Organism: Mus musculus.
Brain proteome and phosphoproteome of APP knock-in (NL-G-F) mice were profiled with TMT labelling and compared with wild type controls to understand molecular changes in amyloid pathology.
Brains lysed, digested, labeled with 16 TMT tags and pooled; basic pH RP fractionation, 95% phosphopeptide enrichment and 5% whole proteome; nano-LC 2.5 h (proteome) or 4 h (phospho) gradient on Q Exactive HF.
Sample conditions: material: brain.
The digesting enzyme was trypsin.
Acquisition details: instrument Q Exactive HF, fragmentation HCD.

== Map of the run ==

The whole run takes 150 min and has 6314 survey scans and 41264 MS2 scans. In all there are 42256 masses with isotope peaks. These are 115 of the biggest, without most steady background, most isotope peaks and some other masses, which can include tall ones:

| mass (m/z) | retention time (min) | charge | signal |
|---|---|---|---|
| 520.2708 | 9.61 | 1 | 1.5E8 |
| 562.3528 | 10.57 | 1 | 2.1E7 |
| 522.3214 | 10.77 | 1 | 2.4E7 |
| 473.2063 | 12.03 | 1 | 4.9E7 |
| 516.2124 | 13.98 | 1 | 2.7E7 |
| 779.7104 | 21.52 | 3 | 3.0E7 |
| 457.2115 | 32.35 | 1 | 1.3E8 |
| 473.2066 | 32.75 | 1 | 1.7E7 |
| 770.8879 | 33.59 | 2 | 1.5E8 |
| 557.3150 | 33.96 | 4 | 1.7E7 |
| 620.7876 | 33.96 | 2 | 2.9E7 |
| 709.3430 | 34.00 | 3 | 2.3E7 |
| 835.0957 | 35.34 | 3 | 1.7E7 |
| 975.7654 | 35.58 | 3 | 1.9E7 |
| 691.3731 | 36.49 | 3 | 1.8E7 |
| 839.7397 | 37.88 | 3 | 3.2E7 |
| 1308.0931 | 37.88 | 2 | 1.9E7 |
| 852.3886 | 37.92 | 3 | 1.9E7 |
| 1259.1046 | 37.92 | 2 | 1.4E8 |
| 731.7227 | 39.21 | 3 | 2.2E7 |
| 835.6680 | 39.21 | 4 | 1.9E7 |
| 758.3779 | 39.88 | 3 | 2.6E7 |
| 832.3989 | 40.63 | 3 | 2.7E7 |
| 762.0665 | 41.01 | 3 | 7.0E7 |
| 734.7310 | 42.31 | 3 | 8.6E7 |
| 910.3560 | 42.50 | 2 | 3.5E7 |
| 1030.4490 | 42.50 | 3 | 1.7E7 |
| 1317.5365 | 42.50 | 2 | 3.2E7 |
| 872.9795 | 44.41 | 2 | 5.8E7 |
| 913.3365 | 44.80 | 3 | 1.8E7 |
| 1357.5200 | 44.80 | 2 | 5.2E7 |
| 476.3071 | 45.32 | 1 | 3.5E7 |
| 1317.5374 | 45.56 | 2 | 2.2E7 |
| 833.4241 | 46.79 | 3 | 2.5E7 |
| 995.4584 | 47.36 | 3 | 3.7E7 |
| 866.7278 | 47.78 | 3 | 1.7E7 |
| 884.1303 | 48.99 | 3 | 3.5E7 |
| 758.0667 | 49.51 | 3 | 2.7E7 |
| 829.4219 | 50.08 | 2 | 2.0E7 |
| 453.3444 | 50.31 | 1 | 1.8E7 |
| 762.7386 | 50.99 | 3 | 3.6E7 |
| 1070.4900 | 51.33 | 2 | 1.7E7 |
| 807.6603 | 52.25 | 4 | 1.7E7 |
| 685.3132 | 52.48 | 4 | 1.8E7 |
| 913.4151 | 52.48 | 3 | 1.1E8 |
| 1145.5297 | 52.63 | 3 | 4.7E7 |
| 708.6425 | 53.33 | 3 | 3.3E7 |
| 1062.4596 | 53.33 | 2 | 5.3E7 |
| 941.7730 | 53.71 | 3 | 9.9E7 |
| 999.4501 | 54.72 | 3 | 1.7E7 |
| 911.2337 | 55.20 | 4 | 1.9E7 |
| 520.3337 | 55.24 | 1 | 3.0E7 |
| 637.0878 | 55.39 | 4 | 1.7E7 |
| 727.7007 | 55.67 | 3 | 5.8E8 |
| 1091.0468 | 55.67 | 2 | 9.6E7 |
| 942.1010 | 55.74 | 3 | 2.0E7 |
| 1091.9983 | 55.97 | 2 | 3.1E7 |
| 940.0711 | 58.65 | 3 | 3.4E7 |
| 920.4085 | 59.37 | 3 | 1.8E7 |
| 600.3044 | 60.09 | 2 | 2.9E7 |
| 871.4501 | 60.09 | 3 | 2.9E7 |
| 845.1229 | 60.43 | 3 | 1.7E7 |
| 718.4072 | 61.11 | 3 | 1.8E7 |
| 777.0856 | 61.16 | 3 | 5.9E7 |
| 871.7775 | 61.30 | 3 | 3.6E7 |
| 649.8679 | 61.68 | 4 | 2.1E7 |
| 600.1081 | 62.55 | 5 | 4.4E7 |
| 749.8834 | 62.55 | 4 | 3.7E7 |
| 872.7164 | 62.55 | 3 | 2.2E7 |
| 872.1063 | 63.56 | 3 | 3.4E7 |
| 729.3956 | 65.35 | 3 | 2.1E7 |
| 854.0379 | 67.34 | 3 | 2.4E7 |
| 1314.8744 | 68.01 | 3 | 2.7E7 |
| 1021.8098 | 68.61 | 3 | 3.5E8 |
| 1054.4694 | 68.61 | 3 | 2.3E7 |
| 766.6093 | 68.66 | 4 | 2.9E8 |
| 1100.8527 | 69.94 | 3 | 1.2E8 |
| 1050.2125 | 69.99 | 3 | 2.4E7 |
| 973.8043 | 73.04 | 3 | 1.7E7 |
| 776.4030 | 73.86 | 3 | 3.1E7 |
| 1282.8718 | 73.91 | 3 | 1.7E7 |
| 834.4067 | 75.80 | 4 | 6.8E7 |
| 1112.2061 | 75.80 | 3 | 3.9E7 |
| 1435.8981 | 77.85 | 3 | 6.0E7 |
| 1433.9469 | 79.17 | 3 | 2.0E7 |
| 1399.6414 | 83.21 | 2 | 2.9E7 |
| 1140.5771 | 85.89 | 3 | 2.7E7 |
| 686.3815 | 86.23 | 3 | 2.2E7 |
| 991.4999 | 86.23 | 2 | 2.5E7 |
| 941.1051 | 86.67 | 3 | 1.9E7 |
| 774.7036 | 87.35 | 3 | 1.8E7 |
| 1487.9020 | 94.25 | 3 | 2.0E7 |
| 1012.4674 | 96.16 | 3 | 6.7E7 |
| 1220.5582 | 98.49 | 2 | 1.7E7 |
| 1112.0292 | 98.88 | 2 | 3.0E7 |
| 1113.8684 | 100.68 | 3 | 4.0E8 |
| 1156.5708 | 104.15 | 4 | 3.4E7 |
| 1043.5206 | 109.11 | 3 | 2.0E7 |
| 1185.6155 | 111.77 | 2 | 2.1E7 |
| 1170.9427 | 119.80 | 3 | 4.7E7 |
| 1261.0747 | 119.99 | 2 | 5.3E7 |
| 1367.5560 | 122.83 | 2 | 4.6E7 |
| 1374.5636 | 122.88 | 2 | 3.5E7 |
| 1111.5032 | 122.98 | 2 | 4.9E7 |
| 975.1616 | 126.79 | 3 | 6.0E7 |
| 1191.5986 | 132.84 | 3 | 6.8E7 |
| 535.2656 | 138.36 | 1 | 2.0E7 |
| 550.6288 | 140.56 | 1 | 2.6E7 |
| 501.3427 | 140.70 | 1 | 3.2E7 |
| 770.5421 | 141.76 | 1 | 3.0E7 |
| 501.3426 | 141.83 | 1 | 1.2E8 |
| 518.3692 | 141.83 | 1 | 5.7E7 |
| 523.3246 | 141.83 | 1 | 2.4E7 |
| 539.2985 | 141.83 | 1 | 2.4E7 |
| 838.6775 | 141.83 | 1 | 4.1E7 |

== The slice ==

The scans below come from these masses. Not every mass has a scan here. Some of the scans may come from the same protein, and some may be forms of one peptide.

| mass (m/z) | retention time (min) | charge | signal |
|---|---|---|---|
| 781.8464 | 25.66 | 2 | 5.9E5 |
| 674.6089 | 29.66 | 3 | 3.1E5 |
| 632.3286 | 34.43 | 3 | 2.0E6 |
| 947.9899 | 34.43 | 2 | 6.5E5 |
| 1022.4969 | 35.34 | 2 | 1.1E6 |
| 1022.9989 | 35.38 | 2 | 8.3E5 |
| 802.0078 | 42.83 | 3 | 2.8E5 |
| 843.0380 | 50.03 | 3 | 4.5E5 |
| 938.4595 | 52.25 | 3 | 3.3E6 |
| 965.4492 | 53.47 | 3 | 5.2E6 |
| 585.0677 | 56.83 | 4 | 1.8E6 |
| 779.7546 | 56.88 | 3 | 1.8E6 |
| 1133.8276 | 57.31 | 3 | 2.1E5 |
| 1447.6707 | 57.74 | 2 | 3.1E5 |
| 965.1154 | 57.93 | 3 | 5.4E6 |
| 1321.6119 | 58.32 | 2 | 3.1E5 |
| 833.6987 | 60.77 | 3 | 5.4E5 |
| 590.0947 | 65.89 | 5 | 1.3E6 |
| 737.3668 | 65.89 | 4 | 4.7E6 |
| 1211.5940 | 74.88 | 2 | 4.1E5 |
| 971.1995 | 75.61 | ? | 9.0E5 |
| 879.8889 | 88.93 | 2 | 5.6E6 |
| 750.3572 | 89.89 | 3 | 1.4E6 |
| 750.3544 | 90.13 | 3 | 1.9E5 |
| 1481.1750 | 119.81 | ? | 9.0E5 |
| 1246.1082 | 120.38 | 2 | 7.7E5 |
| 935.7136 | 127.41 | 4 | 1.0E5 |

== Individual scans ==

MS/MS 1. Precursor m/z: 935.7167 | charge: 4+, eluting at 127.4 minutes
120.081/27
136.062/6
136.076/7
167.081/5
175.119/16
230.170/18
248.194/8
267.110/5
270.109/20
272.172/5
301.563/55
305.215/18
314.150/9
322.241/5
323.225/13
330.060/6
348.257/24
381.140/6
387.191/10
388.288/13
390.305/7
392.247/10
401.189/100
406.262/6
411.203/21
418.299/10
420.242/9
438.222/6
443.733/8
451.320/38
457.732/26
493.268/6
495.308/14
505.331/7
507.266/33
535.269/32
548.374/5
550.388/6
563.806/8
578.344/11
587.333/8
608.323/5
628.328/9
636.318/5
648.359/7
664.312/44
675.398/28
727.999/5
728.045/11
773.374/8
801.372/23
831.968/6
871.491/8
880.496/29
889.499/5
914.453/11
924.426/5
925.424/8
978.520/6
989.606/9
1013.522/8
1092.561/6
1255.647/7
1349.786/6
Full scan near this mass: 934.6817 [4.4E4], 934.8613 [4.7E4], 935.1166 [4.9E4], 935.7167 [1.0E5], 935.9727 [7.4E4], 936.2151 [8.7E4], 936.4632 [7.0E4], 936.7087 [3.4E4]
Ions assigned:
451.320	y1 +K(tmtpro)
550.388	y2 +V
989.606	y6
495.308	y6++
420.242	b1 +(tmtpro)-D
535.269	b2 +D
664.312	b3 +E
801.372	b4 +H
401.189	b4++
914.453	b5 +I
457.732	b5++
1013.522	b6 +V
507.266	b6++
563.806	b7++ +L
1255.647	b8 +E
628.328	b8++
578.344	y8-H3PO4++
1349.786	y10-H3PO4
675.398	y10-H3PO4++
392.247	a1
636.318	a3
773.374	a4
267.110	internal EH
270.109	internal PGD
120.081	imm F
305.215	whole tag
Top hit: (tmtpro)-DDEHIVLEPGDLFPPFS(ph)PPPS(ph)PRGEVK(tmtpro)
Confidence: 0.99
Source protein: Transmembrane protein 94 (Tmem94, Q7TSH8)

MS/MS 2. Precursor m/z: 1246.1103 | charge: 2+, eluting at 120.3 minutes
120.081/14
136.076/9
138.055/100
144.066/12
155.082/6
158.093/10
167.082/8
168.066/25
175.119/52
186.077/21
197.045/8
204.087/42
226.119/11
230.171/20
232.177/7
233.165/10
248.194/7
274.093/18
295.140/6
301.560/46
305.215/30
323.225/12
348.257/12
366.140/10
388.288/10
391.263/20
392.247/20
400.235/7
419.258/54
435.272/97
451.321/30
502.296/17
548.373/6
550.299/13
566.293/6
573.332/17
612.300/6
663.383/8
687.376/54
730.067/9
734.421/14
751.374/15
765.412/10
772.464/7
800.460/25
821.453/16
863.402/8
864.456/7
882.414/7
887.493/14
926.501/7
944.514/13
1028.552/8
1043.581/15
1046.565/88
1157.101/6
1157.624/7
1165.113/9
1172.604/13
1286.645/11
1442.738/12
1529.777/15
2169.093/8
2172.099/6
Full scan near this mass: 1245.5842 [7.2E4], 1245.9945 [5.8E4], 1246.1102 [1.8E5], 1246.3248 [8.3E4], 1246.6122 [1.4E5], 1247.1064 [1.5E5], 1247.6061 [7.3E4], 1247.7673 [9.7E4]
Ions assigned:
175.119	y1 +R
435.272	y3 +FI
550.299	y4 +D
663.383	y5 +L
734.421	y6 +A
821.453	y7 +S
1046.565	y9 +PQ
419.258	b1 +(tmtpro)-N
566.293	b2 +M(ox)
751.374	b4 +AN
864.456	b5 +L
158.093	y1-NH3
1028.552	y9-H2O
1172.604	y11-H3PO4
1286.645	y12-H3PO4
1442.738	y14-H3PO4
1529.777	y15-H3PO4
502.296	b2-CH4SO
573.332	b3-CH4SO
687.376	b4-CH4SO
800.460	b5-CH4SO
887.493	b6-CH4SO
944.514	b7-CH4SO
1043.581	b8-CH4SO
1157.624	b9-CH4SO
391.263	a1
612.300	internal PQSALD
120.081	imm F
305.215	whole tag
Top hit: (tmtpro)-NM(ox)ANLSGVNGS(ph)PQSALDFIR
Confidence: 0.99
Source protein: Glutamate receptor ionotropic, NMDA 2B (Grin2b, Q01097)

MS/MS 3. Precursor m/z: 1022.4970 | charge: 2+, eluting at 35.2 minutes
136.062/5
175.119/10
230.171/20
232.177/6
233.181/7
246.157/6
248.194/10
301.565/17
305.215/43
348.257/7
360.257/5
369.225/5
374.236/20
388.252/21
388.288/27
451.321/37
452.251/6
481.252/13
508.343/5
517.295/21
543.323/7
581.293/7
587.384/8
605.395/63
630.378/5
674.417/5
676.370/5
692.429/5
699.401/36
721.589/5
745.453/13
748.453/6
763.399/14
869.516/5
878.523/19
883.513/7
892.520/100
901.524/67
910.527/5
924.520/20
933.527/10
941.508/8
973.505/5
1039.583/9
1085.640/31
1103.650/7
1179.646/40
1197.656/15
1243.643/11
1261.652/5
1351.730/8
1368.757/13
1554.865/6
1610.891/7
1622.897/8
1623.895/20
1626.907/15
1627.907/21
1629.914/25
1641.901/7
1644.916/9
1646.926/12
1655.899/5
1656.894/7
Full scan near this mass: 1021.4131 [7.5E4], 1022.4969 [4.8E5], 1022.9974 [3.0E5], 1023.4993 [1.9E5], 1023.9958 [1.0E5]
Ions assigned:
451.321	y1 +K(tmtpro)
508.343	y2 +G
605.395	y3 +P
452.251	b1 +(tmtpro)-M(ox)
581.293	b2 +E
587.384	y3-H2O
674.417	y4-H3PO4
745.453	y5-H3PO4
1085.640	y8-H3PO4
543.323	y8-H3PO4++
517.295	b2-CH4SO
630.378	b3-CH4SO
676.370	b3-H2O
763.399	b4-H3PO4
973.505	precursor-H3PO4++
305.215	whole tag
Top hit: (tmtpro)-M(ox)ELS(ph)PSRAS(ph)PGK(tmtpro)
Confidence: 0.60
Alternatives: (tmtpro)-M(ox)ELS(ph)PS(ph)RASPGK(tmtpro), probability 0.35
Source protein: Palmdelphin (Palmd, Q9JHU2)

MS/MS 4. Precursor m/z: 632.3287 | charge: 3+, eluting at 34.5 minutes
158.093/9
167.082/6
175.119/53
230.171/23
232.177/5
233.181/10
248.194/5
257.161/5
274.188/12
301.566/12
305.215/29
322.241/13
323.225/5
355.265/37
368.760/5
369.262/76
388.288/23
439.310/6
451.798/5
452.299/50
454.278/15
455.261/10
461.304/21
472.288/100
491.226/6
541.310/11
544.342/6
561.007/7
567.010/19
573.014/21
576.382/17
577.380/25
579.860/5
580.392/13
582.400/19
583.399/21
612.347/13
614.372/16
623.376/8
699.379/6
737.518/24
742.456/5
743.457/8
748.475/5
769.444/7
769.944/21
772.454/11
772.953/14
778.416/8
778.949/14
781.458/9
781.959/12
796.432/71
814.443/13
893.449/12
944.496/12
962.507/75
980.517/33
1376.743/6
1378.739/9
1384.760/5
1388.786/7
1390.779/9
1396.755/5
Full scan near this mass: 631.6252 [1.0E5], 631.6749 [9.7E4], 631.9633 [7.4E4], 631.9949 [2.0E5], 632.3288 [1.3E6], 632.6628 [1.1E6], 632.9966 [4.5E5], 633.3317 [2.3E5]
Ions assigned:
175.119	y1 +R
274.188	y2 +V
472.288	y4 +PT
737.518	b1 +(tmtpro)-K(tmtpro)
369.262	b1++
158.093	y1-NH3
257.161	y2-NH3
454.278	y4-H2O
455.261	y4-NH3
541.310	y5-H3PO4
612.347	y6-H3PO4
699.379	y7-H3PO4
796.432	y8-H3PO4
452.299	b3-H3PO4++
544.342	b5-H3PO4++
579.860	b6-H3PO4++
305.215	whole tag
Top hit: (tmtpro)-K(tmtpro)PS(ph)PSAS(ph)PTVR
Confidence: 0.98
Source protein: MICAL-like protein 1 (Micall1, Q8BGT6)

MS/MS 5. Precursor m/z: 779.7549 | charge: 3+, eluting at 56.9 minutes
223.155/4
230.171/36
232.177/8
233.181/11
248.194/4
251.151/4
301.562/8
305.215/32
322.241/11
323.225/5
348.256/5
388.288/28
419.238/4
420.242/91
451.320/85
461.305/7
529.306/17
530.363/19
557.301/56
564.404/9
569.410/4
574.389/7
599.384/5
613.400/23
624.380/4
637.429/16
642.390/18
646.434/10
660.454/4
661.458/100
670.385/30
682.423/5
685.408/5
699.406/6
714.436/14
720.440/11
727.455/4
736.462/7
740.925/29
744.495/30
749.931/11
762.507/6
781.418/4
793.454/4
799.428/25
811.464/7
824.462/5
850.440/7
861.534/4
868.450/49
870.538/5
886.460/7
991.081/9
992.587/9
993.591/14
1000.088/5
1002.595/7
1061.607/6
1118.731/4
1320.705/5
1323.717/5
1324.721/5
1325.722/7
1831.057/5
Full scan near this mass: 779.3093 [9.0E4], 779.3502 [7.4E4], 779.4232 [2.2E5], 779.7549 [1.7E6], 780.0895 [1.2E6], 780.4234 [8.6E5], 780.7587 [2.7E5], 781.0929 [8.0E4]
Ions assigned:
451.320	y1 +K(tmtpro)
564.404	y2 +I
661.458	y3 +P
420.242	b1 +(tmtpro)-D
557.301	b2 +H
670.385	b3 +I
799.428	b4 +E
744.495	y4-H3PO4
824.462	y4-H2O
637.429	y6-H3PO4++
781.418	b4-H2O
868.450	b5-H3PO4
699.406	b7-H3PO4++
529.306	a2
642.390	a3
223.155	internal HI-CO
251.151	internal HI
530.363	internal PK(tmtpro)
305.215	whole tag
Top hit: (tmtpro)-DHIES(ph)PK(tmtpro)T(ph)PIK(tmtpro)
Confidence: 0.99
Source protein: Calmodulin-regulated spectrin-associated protein 2 (Camsap2, Q8C1B1)

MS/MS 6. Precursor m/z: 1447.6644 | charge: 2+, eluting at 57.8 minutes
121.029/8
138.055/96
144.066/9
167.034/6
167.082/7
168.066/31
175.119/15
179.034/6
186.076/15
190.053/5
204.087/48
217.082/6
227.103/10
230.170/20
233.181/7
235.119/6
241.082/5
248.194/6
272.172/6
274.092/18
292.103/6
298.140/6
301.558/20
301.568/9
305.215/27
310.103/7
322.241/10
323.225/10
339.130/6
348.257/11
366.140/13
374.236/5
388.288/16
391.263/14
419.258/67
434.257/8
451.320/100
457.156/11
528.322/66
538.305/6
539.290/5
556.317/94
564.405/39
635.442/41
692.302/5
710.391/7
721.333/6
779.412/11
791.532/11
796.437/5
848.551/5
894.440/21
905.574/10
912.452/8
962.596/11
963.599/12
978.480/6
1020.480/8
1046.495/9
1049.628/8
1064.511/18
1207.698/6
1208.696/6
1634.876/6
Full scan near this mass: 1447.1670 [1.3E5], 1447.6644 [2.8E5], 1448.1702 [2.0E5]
Ions assigned:
451.320	y1 +K(tmtpro)
564.405	y2 +L
635.442	y3 +A
791.532	y5 +GV
848.551	y6 +G
905.574	y7 +G
962.596	y8 +G
1049.628	y9 +S
1207.698	y11 +AS
419.258	b1 +(tmtpro)-N
556.317	b2 +H
710.391	b4 +PG
912.452	b6 +SD
538.305	b2-H2O
539.290	b2-NH3
779.412	b5-H2O
894.440	b6-H2O
391.263	a1
528.322	a2
227.103	internal PE
235.119	internal HP
298.140	internal PEA
305.215	whole tag
963.599	y8 M+1
1208.696	y11 M+1
Top hit: (tmtpro)-NHPGSDT(ph)S(ph)PEAEASSGGGGVALK(tmtpro) picked at isotope +1
Confidence: 0.70
Alternatives: (tmtpro)-NHPGS(ph)DT(ph)SPEAEASSGGGGVALK(tmtpro) picked at isotope +1, probability 0.10; (tmtpro)-NHPGS(ph)DTS(ph)PEAEASSGGGGVALK(tmtpro) picked at isotope +1, probability 0.05; (tmtpro)-NHPGSDTS(ph)PEAEAS(ph)SGGGGVALK(tmtpro) picked at isotope +1, probability 0.05
Source protein: Large neutral amino acids transporter small subunit 2 (Slc7a8, Q9QXW9)

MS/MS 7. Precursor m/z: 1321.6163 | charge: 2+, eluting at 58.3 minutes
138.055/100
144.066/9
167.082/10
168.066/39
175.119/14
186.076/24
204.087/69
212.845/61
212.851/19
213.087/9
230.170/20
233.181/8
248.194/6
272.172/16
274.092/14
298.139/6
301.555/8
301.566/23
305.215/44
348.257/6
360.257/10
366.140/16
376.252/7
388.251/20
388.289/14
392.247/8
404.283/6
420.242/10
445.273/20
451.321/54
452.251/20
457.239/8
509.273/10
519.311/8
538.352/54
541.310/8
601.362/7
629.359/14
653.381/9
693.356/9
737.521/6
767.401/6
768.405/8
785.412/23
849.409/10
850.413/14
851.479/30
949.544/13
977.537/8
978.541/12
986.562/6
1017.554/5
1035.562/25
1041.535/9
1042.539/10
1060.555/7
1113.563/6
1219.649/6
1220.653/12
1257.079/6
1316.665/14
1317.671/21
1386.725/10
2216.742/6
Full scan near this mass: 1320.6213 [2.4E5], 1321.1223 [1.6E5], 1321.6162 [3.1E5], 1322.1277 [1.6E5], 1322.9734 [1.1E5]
Ions assigned:
451.321	y1 +K(tmtpro)
538.352	y2 +S
653.381	y3 +D
851.479	y5 +PT
1035.562	y7 +PS
1219.649	y9 +PS
452.251	b1 +(tmtpro)-M(ox)
509.273	b2 +G
693.356	b4 +PS
1017.554	y7-H2O
445.273	b2-CH4SO
629.359	b4-CH4SO
849.409	b6-H3PO4
305.215	whole tag
850.413	b6-H3PO4 M+1
1220.653	y9 M+1
Top hit: (tmtpro)-M(ox)GPSSS(ph)PIPS(ph)PSPSPTDSK(tmtpro) picked at isotope +2
Confidence: 0.60
Alternatives: (tmtpro)-M(ox)GPSS(ph)SPIPS(ph)PSPSPTDSK(tmtpro) picked at isotope +2, probability 0.20; (tmtpro)-M(ox)GPSSS(ph)PIPSPS(ph)PSPTDSK(tmtpro) picked at isotope +2, probability 0.05
Source protein: Protein kinase C gamma type (Prkcg, P63318)

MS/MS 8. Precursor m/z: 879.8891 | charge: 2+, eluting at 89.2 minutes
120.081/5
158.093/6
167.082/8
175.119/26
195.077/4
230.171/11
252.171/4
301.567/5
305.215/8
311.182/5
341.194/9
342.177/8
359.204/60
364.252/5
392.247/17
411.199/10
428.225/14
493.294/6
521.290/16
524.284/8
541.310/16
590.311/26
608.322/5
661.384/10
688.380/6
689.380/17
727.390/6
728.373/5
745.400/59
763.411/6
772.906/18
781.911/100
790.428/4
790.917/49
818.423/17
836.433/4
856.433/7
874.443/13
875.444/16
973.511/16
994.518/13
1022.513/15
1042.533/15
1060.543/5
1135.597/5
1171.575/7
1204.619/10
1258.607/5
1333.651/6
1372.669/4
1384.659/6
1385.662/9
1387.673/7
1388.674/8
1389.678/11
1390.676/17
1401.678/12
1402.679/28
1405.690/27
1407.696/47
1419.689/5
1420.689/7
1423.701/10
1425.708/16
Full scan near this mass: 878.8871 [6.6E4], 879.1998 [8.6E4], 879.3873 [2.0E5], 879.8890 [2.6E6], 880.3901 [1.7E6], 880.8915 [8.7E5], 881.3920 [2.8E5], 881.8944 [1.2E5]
Ions assigned:
175.119	y1 +R
359.204	y3 +PS
392.247	b1 +(tmtpro)-S
521.290	b2 +E
158.093	y1-NH3
341.194	y3-H2O
342.177	y3-NH3
428.225	y4-H3PO4
541.310	y5-H3PO4
688.380	y6-H3PO4
745.400	y7-H3PO4
874.443	y8-H3PO4
973.511	y9-H3PO4
590.311	b3-H3PO4
689.380	b4-H3PO4
818.423	b5-H3PO4
875.444	b6-H3PO4
1022.513	b7-H3PO4
1135.597	b8-H3PO4
364.252	a1
493.294	a2
120.081	imm F
305.215	whole tag
Top hit: (tmtpro)-SES(ph)VEGFLS(ph)PSR
Confidence: 0.98
Source protein: Calmodulin-regulated spectrin-associated protein 2 (Camsap2, Q8C1B1)

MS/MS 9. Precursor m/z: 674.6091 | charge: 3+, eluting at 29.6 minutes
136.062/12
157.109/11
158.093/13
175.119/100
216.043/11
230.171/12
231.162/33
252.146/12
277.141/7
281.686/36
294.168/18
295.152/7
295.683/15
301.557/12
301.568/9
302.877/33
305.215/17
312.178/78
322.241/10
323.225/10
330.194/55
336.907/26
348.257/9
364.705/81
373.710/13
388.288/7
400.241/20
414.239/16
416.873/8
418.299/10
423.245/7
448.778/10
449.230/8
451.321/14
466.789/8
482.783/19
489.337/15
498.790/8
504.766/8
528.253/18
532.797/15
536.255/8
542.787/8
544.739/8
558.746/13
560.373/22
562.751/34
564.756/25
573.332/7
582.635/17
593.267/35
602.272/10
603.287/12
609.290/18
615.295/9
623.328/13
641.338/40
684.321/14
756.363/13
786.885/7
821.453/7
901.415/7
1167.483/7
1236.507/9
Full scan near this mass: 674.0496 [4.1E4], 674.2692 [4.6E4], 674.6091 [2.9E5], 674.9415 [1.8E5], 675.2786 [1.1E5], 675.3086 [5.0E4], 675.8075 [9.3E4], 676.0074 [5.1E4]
Ions assigned:
175.119	y1 +R
312.178	y2 +H
528.253	y4 +SE
641.338	y5 +I
756.363	y6 +D
231.162	b1++ +(tmtpro)-R
295.683	b2++ +E
157.109	y1-H2O
158.093	y1-NH3
294.168	y2-H2O
295.152	y2-NH3
623.328	y5-H2O
1167.483	y9-H3PO4
573.332	b2-NH3
330.194	b3-H3PO4++
216.043	imm Y(ph)
305.215	whole tag
Top hit: (tmtpro)-RES(ph)S(ph)VY(ph)DISEHR
Confidence: 0.50
Alternatives: (tmtpro)-RES(ph)SVY(ph)DIS(ph)EHR, probability 0.45
Source protein: Glutamate receptor ionotropic, NMDA 2B (Grin2b, Q01097)

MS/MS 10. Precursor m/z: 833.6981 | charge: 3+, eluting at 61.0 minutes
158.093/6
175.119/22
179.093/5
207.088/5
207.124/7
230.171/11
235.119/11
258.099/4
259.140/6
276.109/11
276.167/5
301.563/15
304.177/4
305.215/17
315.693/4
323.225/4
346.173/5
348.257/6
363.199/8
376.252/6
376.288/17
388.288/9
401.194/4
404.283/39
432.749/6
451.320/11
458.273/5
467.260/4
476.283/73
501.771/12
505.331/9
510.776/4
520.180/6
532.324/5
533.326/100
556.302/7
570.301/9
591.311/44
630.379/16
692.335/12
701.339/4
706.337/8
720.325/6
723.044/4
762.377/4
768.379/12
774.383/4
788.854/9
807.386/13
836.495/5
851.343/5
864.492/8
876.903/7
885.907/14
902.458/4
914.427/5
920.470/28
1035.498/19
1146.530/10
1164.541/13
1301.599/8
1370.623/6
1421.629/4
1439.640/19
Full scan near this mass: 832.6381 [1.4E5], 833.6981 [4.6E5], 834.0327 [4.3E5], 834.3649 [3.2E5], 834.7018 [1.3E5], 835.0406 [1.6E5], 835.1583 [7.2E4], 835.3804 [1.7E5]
Ions assigned:
175.119	y1 +R
276.167	y2 +T
363.199	y3 +S
476.283	y4 +L
591.311	y5 +D
706.337	y6 +D
807.386	y7 +T
920.470	y8 +L
1035.498	y9 +D
1164.541	y10 +E
1301.599	y11 +H
404.283	b1 +(tmtpro)-V
533.326	b2 +E
630.379	b3 +P
864.492	b5 +PH
432.749	b5++
158.093	y1-NH3
259.140	y2-NH3
346.173	y3-NH3
458.273	y4-H2O
902.458	y8-H2O
1146.530	y10-H2O
1370.623	y12-H3PO4
467.260	b6-H3PO4++
376.288	a1
505.331	a2
836.495	a5
207.124	internal PH-CO
235.119	internal PH
305.215	whole tag
Top hit: (tmtpro)-VEPPHS(ph)S(ph)HEDLTDDLSTR
Confidence: 0.99
Source protein: Transmembrane protein 94 (Tmem94, Q7TSH8)

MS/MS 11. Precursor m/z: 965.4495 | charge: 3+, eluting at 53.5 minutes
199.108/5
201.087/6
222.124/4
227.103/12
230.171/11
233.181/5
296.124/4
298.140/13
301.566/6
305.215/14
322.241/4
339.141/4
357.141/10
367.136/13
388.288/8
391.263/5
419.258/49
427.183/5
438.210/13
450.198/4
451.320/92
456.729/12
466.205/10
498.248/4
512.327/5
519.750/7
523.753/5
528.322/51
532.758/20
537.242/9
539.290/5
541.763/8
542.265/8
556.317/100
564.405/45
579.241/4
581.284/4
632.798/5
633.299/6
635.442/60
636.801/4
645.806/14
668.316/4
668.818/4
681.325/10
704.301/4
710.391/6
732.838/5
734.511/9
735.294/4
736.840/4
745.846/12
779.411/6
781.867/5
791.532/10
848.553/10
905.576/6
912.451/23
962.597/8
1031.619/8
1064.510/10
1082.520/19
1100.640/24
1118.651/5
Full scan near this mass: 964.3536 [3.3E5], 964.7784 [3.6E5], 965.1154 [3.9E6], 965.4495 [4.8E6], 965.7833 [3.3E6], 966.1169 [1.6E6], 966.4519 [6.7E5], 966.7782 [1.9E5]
Ions assigned:
451.320	y1 +K(tmtpro)
564.405	y2 +L
635.442	y3 +A
734.511	y4 +V
791.532	y5 +G
848.553	y6 +G
905.576	y7 +G
962.597	y8 +G
419.258	b1 +(tmtpro)-N
556.317	b2 +H
710.391	b4 +PG
912.451	b6 +SD
456.729	b6++
1031.619	y9-H3PO4
1118.651	y10-H3PO4
539.290	b2-NH3
779.411	b5-H2O
498.248	b7-H3PO4++
1082.520	b8-H3PO4
541.763	b8-H3PO4++
391.263	a1
528.322	a2
199.108	internal PE-CO
201.087	internal EA
227.103	internal PE
298.140	internal PEA
357.141	internal PGSD
427.183	internal PEAE
305.215	whole tag
542.265	b8-H3PO4++ M+1
Top hit: (tmtpro)-NHPGSDT(ph)SPEAEASS(ph)GGGGVALK(tmtpro) picked at isotope +1
Confidence: 0.50
Alternatives: (tmtpro)-NHPGSDTS(ph)PEAEASS(ph)GGGGVALK(tmtpro) picked at isotope +1, probability 0.25; (tmtpro)-NHPGSDT(ph)SPEAEAS(ph)SGGGGVALK(tmtpro) picked at isotope +1, probability 0.15; (tmtpro)-NHPGSDTS(ph)PEAEAS(ph)SGGGGVALK(tmtpro) picked at isotope +1, probability 0.05
Source protein: Large neutral amino acids transporter small subunit 2 (Slc7a8, Q9QXW9)

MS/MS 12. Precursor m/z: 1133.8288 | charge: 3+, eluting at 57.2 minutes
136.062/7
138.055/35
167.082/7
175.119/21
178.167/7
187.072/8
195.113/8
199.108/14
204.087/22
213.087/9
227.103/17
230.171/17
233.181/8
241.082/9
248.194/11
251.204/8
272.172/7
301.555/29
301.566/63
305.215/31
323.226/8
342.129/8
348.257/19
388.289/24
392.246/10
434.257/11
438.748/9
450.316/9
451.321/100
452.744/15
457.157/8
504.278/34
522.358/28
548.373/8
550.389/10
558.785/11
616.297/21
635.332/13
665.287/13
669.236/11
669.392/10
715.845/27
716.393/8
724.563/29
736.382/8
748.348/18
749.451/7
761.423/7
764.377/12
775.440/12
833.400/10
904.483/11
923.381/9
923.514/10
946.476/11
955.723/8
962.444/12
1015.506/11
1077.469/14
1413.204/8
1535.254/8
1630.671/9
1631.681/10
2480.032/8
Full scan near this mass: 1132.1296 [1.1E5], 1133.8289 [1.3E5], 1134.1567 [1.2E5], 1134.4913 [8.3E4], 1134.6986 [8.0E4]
Ions assigned:
451.321	y1 +K(tmtpro)
522.358	y2 +A
669.392	y3 +M(ox)
558.785	y8++
392.246	b1 +(tmtpro)-S
635.332	b3 +EN
764.377	b4 +E
749.451	y5-CH4SO
923.514	y7-CH4SO
833.400	b5-H3PO4
946.476	b6-H3PO4
736.382	a4
305.215	whole tag
Top hit: (tmtpro)-SENES(ph)LS(ph)PEESENVTGEESSGSM(ox)AK(tmtpro) picked at isotope +1
Confidence: 0.30
Alternatives: (tmtpro)-SENESLSPEESENVTGEESS(ph)GS(ph)M(ox)AK(tmtpro) picked at isotope +1, probability 0.10; (tmtpro)-SENESLS(ph)PEES(ph)ENVTGEESSGSM(ox)AK(tmtpro) picked at isotope +1, probability 0.05; (tmtpro)-SENESLS(ph)PEESENVTGEESS(ph)GSM(ox)AK(tmtpro) picked at isotope +1, probability 0.05
Source protein: Actin-histidine N-methyltransferase (Setd3, Q91WC0), if the peptide is right

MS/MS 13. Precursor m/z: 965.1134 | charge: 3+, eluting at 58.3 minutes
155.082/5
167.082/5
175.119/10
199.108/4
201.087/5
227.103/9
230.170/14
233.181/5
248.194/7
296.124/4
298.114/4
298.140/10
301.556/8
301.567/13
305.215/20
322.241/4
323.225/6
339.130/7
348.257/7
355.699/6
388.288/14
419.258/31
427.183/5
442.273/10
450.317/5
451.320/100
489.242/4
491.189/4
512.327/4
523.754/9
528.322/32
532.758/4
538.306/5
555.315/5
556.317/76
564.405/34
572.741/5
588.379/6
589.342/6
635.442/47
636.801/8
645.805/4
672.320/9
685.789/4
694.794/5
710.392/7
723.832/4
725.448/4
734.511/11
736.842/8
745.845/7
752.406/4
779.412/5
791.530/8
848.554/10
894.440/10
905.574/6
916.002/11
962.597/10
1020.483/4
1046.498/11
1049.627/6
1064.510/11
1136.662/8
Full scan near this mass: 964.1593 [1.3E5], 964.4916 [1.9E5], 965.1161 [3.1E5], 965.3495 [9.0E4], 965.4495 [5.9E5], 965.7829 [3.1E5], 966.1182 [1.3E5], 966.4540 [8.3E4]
Ions assigned:
451.320	y1 +K(tmtpro)
564.405	y2 +L
635.442	y3 +A
734.511	y4 +V
791.530	y5 +G
848.554	y6 +G
905.574	y7 +G
962.597	y8 +G
1049.627	y9 +S
1136.662	y10 +S
419.258	b1 +(tmtpro)-N
556.317	b2 +H
710.392	b4 +PG
355.699	b4++
538.306	b2-H2O
779.412	b5-H3PO4
894.440	b6-H3PO4
694.794	b10-H3PO4++
528.322	a2
155.082	internal PG
199.108	internal PE-CO
201.087	internal EA
227.103	internal PE
298.140	internal PEA
427.183	internal PEAE
305.215	whole tag
Top hit: (tmtpro)-NHPGS(ph)DTS(ph)PEAEASSGGGGVALK(tmtpro)
Confidence: 0.65
Alternatives: (tmtpro)-NHPGSDT(ph)S(ph)PEAEASSGGGGVALK(tmtpro), probability 0.20; (tmtpro)-NHPGS(ph)DT(ph)SPEAEASSGGGGVALK(tmtpro), probability 0.15
Source protein: Large neutral amino acids transporter small subunit 2 (Slc7a8, Q9QXW9)

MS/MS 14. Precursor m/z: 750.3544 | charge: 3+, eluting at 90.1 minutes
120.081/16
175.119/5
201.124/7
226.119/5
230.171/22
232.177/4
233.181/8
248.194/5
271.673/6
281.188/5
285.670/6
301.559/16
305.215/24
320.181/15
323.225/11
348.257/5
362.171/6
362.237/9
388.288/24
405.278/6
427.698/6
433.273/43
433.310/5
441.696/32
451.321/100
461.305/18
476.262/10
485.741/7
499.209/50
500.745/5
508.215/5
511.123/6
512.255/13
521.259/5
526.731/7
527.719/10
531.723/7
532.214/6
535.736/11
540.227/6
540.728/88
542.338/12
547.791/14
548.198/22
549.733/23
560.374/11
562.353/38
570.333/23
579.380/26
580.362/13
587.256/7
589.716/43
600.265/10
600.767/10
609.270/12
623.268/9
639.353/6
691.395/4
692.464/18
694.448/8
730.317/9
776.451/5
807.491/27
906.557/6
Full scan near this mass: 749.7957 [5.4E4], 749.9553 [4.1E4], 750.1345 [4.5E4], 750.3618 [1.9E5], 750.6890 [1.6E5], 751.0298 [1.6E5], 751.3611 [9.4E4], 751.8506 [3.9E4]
Ions assigned:
451.321	y1 +K(tmtpro)
579.380	y2 +Q
692.464	y3 +L
807.491	y4 +D
906.557	y5 +V
433.273	b1 +(tmtpro)-Q
570.333	b2 +H
285.670	b2++
548.198	b5++ +S(ph)Y(ph)D
433.310	y1-H2O
562.353	y2-NH3
639.353	b3-H3PO4
320.181	b3-H3PO4++
441.696	b4-H3PO4++
499.209	b5-H3PO4++
549.733	b6-H3PO4++
589.716	b6-H2O++
623.268	b7-H3PO4++
730.317	b9-H3PO4++
405.278	a1
542.338	a2
362.171	internal FVD
120.081	imm F
305.215	whole tag
Top hit: (tmtpro)-QHS(ph)Y(ph)DTFVDLQK(tmtpro)
Confidence: 0.95
Source protein: Glutamate receptor ionotropic, NMDA 2B (Grin2b, Q01097)

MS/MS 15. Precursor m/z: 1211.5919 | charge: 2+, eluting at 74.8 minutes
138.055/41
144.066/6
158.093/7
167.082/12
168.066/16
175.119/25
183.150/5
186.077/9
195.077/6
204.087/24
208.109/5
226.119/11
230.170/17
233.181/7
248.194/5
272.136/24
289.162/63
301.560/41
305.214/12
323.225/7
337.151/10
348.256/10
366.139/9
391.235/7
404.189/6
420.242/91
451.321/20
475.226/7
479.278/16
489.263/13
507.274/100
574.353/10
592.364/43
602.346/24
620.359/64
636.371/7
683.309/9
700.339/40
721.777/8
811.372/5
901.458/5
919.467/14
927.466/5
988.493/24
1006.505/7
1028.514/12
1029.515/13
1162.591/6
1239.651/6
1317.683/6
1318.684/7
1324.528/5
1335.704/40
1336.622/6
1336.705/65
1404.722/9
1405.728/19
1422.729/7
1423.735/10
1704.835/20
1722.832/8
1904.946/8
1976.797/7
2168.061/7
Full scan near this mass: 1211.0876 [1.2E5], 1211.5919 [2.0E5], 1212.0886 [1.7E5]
Ions assigned:
175.119	y1 +R
289.162	y2 +N
404.189	y3 +N(deam)
475.226	y4 +A
700.339	y6 +PQ
927.466	y8 +VQ
420.242	b1 +(tmtpro)-D
507.274	b2 +S
620.359	b3 +L
919.467	b6 +PSD
1006.505	b7 +S
158.093	y1-NH3
272.136	y2-NH3
683.309	y6-NH3
811.372	y7-NH3
1317.683	y12-H3PO4
1404.722	y13-H3PO4
489.263	b2-H2O
602.346	b3-H2O
901.458	b6-H2O
988.493	b7-H2O
479.278	a2
592.364	a3
226.119	internal QP
305.214	whole tag
1318.684	y12-H3PO4 M+1
1405.728	y13-H3PO4 M+1
Top hit: (tmtpro)-DSLPSDSPPIT(ph)VQPQAN(deam)NR picked at isotope +1
Confidence: 0.90
Source protein: Late secretory pathway protein AVL9 homolog (Avl9, Q80U56)

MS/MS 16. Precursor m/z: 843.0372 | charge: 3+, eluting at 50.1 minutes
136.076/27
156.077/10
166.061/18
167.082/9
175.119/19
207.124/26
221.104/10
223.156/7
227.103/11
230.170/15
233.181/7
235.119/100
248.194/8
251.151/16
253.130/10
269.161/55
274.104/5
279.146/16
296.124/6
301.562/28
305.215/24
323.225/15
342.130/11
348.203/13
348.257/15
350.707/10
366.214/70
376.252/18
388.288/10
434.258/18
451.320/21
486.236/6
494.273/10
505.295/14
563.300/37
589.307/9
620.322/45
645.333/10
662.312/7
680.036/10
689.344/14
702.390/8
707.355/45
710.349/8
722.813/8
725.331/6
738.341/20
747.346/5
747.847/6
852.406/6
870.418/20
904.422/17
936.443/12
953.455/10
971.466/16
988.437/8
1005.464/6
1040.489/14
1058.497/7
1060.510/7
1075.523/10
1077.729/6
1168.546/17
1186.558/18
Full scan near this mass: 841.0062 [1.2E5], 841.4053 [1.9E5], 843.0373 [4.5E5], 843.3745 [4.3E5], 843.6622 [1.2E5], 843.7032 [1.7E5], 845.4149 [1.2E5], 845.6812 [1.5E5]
Ions assigned:
269.161	y2 +HL
366.214	y3 +P
494.273	y5 +GA
710.349	y7 +SE
936.443	y9 +PE
376.252	b1 +(tmtpro)-A
505.295	b2 +E
620.322	b3 +D
707.355	b4 +S
870.418	b5 +Y
971.466	b6 +T
1058.497	b7 +S
1186.558	b8 +Q
662.312	b9++ +H
251.151	y2-H2O
348.203	y3-H2O
1005.464	y10-H3PO4
689.344	b4-H2O
852.406	b5-H2O
953.455	b6-H2O
1040.489	b7-H2O
1168.546	b8-H2O
747.346	b11-H3PO4++
348.257	a1
207.124	internal PH-CO
227.103	internal PE
235.119	internal PH
274.104	internal SEG
136.076	imm Y
305.215	whole tag
747.847	b11-H3PO4++ M+1
Top hit: (tmtpro)-AEDSYTSQHTS(ph)PESEGAPHL
Confidence: 0.95
Source protein: Epidermal growth factor receptor kinase substrate 8-like protein 2 (Eps8l2, Q99K30)

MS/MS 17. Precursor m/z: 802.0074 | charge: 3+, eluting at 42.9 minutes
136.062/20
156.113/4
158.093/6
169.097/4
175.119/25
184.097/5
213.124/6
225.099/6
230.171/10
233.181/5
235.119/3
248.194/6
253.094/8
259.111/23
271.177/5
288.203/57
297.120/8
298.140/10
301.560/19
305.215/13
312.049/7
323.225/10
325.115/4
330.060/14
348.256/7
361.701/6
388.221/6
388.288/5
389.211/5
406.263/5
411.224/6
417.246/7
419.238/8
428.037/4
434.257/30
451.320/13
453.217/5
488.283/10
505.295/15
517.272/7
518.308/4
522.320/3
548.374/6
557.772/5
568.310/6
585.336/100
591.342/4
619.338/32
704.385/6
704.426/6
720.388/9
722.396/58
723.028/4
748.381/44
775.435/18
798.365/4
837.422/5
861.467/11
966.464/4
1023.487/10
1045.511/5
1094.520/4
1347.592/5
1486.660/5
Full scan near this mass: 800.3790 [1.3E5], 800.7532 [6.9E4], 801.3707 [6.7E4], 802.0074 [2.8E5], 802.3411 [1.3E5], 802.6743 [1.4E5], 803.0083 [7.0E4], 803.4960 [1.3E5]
Ions assigned:
175.119	y1 +R
288.203	y2 +L
417.246	y3 +E
488.283	y4 +A
585.336	y5 +P
722.396	y6 +H
361.701	y6++
837.422	y7 +D
966.464	y8 +E
1023.487	y9 +G
1094.520	y10 +A
434.257	b1 +(tmtpro)-E
505.295	b2 +A
619.338	b3 +N
748.381	b4 +E
861.467	b5 +L
158.093	y1-NH3
271.177	y2-NH3
568.310	y5-NH3
704.385	y6-H2O
1045.511	b7-H3PO4
406.263	a1
591.342	a3
720.388	a4
169.097	internal PA
225.099	internal DH-CO
235.119	internal HP
253.094	internal DH
298.140	internal PAE
411.224	internal PAEL
305.215	whole tag
Top hit: (tmtpro)-EANELS(ph)DS(ph)AGEDHPAELR
Confidence: 0.99
Source protein: ATPase MORC2A (Morc2a, Q69ZX6)

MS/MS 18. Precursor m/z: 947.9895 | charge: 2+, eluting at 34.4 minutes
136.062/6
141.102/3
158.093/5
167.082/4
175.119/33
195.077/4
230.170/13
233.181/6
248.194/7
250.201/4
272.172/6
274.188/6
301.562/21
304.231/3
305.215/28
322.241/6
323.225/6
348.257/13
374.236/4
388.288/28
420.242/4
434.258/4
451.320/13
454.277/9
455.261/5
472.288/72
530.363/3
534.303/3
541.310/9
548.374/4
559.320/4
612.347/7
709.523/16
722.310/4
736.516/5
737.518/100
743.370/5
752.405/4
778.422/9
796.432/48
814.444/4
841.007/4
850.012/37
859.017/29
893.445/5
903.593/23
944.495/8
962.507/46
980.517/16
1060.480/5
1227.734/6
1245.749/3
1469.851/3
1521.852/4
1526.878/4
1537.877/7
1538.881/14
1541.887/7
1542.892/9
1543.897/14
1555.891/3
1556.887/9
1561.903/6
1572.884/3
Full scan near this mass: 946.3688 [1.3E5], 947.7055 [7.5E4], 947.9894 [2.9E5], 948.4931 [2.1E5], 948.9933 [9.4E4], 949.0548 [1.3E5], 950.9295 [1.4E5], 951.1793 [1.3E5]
Same neutral mass as scan 4, at another charge and at about the same time. Shared peaks include that scan's b1, y1, y2 and y4.
Ions assigned:
175.119	y1 +R
274.188	y2 +V
472.288	y4 +PT
737.518	b1 +(tmtpro)-K(tmtpro)
158.093	y1-NH3
454.277	y4-H2O
455.261	y4-NH3
541.310	y5-H3PO4
612.347	y6-H3PO4
796.432	y8-H3PO4
1060.480	y10-H3PO4
903.593	b3-H3PO4
709.523	a1
305.215	whole tag
Top hit: (tmtpro)-K(tmtpro)PS(ph)PSAS(ph)PTVR
Confidence: 0.90
Alternatives: (tmtpro)-K(tmtpro)PS(ph)PS(ph)ASPTVR, probability 0.10
Source protein: MICAL-like protein 1 (Micall1, Q8BGT6)

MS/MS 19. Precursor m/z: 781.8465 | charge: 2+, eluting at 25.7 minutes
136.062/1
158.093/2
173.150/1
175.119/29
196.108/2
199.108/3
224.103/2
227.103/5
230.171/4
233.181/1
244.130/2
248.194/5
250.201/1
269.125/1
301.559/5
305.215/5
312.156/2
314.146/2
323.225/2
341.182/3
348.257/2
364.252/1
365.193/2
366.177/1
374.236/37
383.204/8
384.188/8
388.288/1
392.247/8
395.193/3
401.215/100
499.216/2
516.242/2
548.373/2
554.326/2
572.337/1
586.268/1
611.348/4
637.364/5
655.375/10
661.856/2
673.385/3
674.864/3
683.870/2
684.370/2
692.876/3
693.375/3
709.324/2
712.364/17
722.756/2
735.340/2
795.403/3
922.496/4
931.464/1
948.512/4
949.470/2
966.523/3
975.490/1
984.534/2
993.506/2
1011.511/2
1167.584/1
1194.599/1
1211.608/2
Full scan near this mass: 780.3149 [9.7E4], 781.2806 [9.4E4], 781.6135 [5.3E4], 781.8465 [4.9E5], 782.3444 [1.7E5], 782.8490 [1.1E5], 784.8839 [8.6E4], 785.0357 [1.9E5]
Ions assigned:
175.119	y1 +R
401.215	y3 +PE
516.242	y4 +D
712.364	y6 +PV
158.093	y1-NH3
383.204	y3-H2O
384.188	y3-NH3
499.216	y4-NH3
795.403	y7-H3PO4
993.506	y9-H3PO4
572.337	b3-H3PO4
949.470	b6-H3PO4
199.108	internal PT
227.103	internal PE
312.156	internal PVD
305.215	whole tag
Top hit: (tmtpro)-S(ph)PTT(ph)PVDPER
Confidence: 0.95
Source protein: Calmodulin-regulated spectrin-associated protein 2 (Camsap2, Q8C1B1)

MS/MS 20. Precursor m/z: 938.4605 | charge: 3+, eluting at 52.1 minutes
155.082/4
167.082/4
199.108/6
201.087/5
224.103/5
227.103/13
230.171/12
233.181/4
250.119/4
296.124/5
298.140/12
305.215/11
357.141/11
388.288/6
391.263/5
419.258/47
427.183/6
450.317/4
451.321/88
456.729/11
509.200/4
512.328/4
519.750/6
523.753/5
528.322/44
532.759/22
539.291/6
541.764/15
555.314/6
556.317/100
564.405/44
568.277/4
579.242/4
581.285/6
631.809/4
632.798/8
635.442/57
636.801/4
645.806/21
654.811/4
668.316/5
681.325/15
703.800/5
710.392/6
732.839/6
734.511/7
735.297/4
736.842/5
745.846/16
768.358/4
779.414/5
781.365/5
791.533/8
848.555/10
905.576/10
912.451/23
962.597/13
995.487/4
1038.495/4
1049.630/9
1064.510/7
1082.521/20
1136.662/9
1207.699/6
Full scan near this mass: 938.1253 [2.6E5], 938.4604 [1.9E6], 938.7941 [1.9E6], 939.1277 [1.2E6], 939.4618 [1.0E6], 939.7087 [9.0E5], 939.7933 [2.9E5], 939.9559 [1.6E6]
Ions assigned:
451.321	y1 +K(tmtpro)
564.405	y2 +L
635.442	y3 +A
734.511	y4 +V
791.533	y5 +G
848.555	y6 +G
905.576	y7 +G
962.597	y8 +G
1049.630	y9 +S
1136.662	y10 +S
1207.699	y11 +A
419.258	b1 +(tmtpro)-N
556.317	b2 +H
710.392	b4 +PG
912.451	b6 +SD
456.729	b6++
703.800	b10++
539.291	b2-NH3
779.414	b5-H2O
995.487	b7-H2O
1082.521	b8-H3PO4
541.764	b8-H3PO4++
654.811	b10-H3PO4++
391.263	a1
528.322	a2
155.082	internal PG
199.108	internal PE-CO
201.087	internal EA
227.103	internal PE
298.140	internal PEA
357.141	internal PGSD
427.183	internal PEAE
305.215	whole tag
Top hit: (tmtpro)-NHPGSDTS(ph)PEAEASSGGGGVALK(tmtpro)
Confidence: 0.80
Alternatives: (tmtpro)-NHPGSDT(ph)SPEAEASSGGGGVALK(tmtpro), probability 0.20
Source protein: Large neutral amino acids transporter small subunit 2 (Slc7a8, Q9QXW9)

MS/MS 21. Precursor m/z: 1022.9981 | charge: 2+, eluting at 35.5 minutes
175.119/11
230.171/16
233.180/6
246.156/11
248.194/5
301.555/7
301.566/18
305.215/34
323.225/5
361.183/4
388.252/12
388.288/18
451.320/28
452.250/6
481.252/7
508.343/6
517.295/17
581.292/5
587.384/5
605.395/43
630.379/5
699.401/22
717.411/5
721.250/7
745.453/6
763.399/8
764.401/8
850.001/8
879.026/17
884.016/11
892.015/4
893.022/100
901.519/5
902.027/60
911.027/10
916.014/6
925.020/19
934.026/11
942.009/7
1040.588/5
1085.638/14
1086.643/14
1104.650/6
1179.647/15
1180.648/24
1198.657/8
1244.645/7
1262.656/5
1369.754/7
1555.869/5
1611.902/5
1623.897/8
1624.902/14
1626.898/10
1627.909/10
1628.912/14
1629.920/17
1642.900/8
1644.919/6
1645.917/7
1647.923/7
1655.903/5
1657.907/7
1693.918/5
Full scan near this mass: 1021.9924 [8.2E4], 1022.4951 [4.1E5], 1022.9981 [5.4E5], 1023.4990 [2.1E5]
Ions assigned:
451.320	y1 +K(tmtpro)
508.343	y2 +G
605.395	y3 +P
452.250	b1 +(tmtpro)-M(ox)
581.292	b2 +E
587.384	y3-H2O
745.453	y5-H3PO4
1085.638	y8-H3PO4
517.295	b2-CH4SO
630.379	b3-CH4SO
763.399	b4-H3PO4
305.215	whole tag
764.401	b4-H3PO4 M+1
1086.643	y8-H3PO4 M+1
Top hit: (tmtpro)-M(ox)ELS(ph)PSRAS(ph)PGK(tmtpro) picked at isotope +1
Confidence: 0.85
Source protein: Palmdelphin (Palmd, Q9JHU2)

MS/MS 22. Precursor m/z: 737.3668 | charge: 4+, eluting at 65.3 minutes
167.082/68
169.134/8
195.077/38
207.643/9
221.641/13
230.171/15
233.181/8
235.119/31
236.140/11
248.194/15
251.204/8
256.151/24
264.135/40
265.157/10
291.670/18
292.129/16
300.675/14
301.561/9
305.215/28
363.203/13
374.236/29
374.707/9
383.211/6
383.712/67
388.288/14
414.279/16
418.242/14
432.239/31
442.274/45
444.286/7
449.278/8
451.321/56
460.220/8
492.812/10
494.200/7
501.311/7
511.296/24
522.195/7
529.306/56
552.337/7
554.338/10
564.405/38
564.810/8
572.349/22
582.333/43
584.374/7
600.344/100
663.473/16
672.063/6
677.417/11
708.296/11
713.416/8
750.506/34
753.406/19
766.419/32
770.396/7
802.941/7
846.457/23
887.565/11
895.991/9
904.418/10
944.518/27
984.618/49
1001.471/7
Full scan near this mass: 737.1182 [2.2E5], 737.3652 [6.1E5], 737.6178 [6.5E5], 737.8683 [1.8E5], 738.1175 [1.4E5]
Ions assigned:
451.321	y1 +K(tmtpro)
564.405	y2 +L
663.473	y3 +V
750.506	y4 +S
887.565	y5 +H
444.286	y5++
984.618	y6 +P
492.812	y6++
442.274	b1 +(tmtpro)-H
221.641	b1++
529.306	b2 +S
265.157	b2++
600.344	b3 +A
300.675	b3++
552.337	y7-H2O++
753.406	y11-H3PO4++
802.941	y12-H3PO4++
846.457	y13-H3PO4++
895.991	y14-H3PO4++
944.518	y15-H3PO4++
511.296	b2-H2O
256.151	b2-H2O++
582.333	b3-H2O
291.670	b3-H2O++
766.419	b5-H3PO4
383.712	b5-H3PO4++
432.239	b6-H3PO4++
414.279	a1
501.311	a2
572.349	a3
235.119	internal HP
305.215	whole tag
Top hit: (tmtpro)-HSAPS(ph)PPVSVGS(ph)EEHPHSVLK(tmtpro)
Confidence: 0.95
Source protein: Purine-rich element-binding protein gamma (Purg, Q8R4E6)

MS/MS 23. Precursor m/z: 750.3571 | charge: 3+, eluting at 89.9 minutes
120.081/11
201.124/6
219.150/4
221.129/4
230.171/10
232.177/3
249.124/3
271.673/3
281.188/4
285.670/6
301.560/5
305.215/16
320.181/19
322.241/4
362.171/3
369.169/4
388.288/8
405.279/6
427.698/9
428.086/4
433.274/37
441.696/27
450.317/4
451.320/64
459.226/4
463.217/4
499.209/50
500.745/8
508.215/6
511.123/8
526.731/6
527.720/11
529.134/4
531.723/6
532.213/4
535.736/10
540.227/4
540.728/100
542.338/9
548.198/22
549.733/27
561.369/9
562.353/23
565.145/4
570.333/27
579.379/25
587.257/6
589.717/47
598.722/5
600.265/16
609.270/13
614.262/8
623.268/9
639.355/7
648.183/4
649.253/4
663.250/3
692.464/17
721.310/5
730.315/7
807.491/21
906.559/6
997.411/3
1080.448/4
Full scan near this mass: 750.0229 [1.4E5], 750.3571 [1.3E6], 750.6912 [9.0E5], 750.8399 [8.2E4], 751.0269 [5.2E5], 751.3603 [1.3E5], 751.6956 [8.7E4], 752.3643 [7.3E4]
The same precursor as scan 14 and at about the same time. Recurring here: scan 14's b2, b2++, b5++, y1, y2, y3, y4 and y5.
Ions assigned:
451.320	y1 +K(tmtpro)
579.379	y2 +Q
692.464	y3 +L
807.491	y4 +D
906.559	y5 +V
433.274	b1 +(tmtpro)-Q
570.333	b2 +H
285.670	b2++
369.169	b3++ +S(ph)
548.198	b5++ +Y(ph)D
598.722	b6++ +T
561.369	y2-H2O
562.353	y2-NH3
639.355	b3-H3PO4
320.181	b3-H3PO4++
441.696	b4-H3PO4++
997.411	b5-H3PO4
499.209	b5-H3PO4++
549.733	b6-H3PO4++
589.717	b6-H2O++
623.268	b7-H3PO4++
663.250	b7-H2O++
730.315	b9-H3PO4++
405.279	a1
542.338	a2
221.129	internal TF-CO
249.124	internal TF
362.171	internal FVD
463.217	internal DTFV
120.081	imm F
305.215	whole tag
Top hit: (tmtpro)-QHS(ph)Y(ph)DTFVDLQK(tmtpro)
Confidence: 0.85
Alternatives: (tmtpro)-QHS(ph)YDT(ph)FVDLQK(tmtpro), probability 0.10
Source protein: Glutamate receptor ionotropic, NMDA 2B (Grin2b, Q01097)

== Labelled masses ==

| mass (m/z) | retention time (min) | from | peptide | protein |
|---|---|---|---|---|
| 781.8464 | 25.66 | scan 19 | (tmtpro)-S(ph)PTT(ph)PVDPER | Camsap2 |
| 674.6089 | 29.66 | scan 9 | (tmtpro)-RES(ph)S(ph)VY(ph)DISEHR (site uncertain) | Grin2b |
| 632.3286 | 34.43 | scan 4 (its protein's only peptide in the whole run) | (tmtpro)-K(tmtpro)PS(ph)PSAS(ph)PTVR | Micall1 (rests on one peptide) |
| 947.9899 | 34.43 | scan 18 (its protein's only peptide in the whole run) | (tmtpro)-K(tmtpro)PS(ph)PSAS(ph)PTVR (site uncertain) | Micall1 (rests on one peptide) |
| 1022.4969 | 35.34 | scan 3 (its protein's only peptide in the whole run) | (tmtpro)-M(ox)ELS(ph)PSRAS(ph)PGK(tmtpro) (site uncertain) | Palmd (rests on one peptide) |
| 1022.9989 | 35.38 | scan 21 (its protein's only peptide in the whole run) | (tmtpro)-M(ox)ELS(ph)PSRAS(ph)PGK(tmtpro) picked at isotope +1 | Palmd (rests on one peptide) |
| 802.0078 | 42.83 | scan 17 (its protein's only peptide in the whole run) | (tmtpro)-EANELS(ph)DS(ph)AGEDHPAELR | Morc2a (rests on one peptide) |
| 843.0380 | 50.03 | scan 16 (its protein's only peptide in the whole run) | (tmtpro)-AEDSYTSQHTS(ph)PESEGAPHL | Eps8l2 (rests on one peptide) |
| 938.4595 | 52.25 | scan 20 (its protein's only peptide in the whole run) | (tmtpro)-NHPGSDTS(ph)PEAEASSGGGGVALK(tmtpro) (site uncertain) | Slc7a8 (rests on one peptide) |
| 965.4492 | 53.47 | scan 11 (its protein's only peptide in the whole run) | (tmtpro)-NHPGSDT(ph)SPEAEASS(ph)GGGGVALK(tmtpro) picked at isotope +1 (site uncertain) | Slc7a8 (rests on one peptide) |
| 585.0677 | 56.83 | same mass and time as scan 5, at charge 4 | (tmtpro)-DHIES(ph)PK(tmtpro)T(ph)PIK(tmtpro) | Camsap2 |
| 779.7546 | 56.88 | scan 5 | (tmtpro)-DHIES(ph)PK(tmtpro)T(ph)PIK(tmtpro) | Camsap2 |
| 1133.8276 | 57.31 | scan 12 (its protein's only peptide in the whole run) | (tmtpro)-SENES(ph)LS(ph)PEESENVTGEESSGSM(ox)AK(tmtpro) picked at isotope +1 (only a guess) | Setd3, if the peptide is right (rests on one peptide) |
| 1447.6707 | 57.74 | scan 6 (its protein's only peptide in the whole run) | (tmtpro)-NHPGSDT(ph)S(ph)PEAEASSGGGGVALK(tmtpro) picked at isotope +1 (site uncertain) | Slc7a8 (rests on one peptide) |
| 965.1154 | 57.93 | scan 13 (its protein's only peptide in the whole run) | (tmtpro)-NHPGS(ph)DTS(ph)PEAEASSGGGGVALK(tmtpro) (site uncertain) | Slc7a8 (rests on one peptide) |
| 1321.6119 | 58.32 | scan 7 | (tmtpro)-M(ox)GPSSS(ph)PIPS(ph)PSPSPTDSK(tmtpro) picked at isotope +2 (site uncertain) | Prkcg |
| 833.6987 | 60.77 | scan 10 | (tmtpro)-VEPPHS(ph)S(ph)HEDLTDDLSTR | Tmem94 |
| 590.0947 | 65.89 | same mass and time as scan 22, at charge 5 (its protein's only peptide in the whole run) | (tmtpro)-HSAPS(ph)PPVSVGS(ph)EEHPHSVLK(tmtpro) | Purg (rests on one peptide) |
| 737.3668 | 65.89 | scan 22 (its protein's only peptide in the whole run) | (tmtpro)-HSAPS(ph)PPVSVGS(ph)EEHPHSVLK(tmtpro) | Purg (rests on one peptide) |
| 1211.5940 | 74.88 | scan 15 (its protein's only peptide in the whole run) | (tmtpro)-DSLPSDSPPIT(ph)VQPQAN(deam)NR picked at isotope +1 | Avl9 (rests on one peptide) |
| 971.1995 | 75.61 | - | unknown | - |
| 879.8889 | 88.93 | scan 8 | (tmtpro)-SES(ph)VEGFLS(ph)PSR | Camsap2 |
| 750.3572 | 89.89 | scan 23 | (tmtpro)-QHS(ph)Y(ph)DTFVDLQK(tmtpro) (site uncertain) | Grin2b |
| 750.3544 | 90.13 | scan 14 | (tmtpro)-QHS(ph)Y(ph)DTFVDLQK(tmtpro) | Grin2b |
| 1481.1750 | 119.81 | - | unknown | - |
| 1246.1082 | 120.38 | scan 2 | (tmtpro)-NM(ox)ANLSGVNGS(ph)PQSALDFIR | Grin2b |
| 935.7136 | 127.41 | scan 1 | (tmtpro)-DDEHIVLEPGDLFPPFS(ph)PPPS(ph)PRGEVK(tmtpro) | Tmem94 |

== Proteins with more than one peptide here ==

- Scans 1 and 10: 2 peptides of Transmembrane protein 94 (Tmem94, Q7TSH8). These scans cover residues 205-231 and 439-456 of its 1360 residues.
- Scans 2, 9, 14 and 23: 3 peptides of Glutamate receptor ionotropic, NMDA 2B (Grin2b, Q01097). These scans cover residues 907-938 and 1301-1312 of its 1482 residues.
- Scans 5, 8 and 19: 3 peptides of Calmodulin-regulated spectrin-associated protein 2 (Camsap2, Q8C1B1). These scans cover residues 836-845, 1244-1254 and 1283-1294 of its 1461 residues.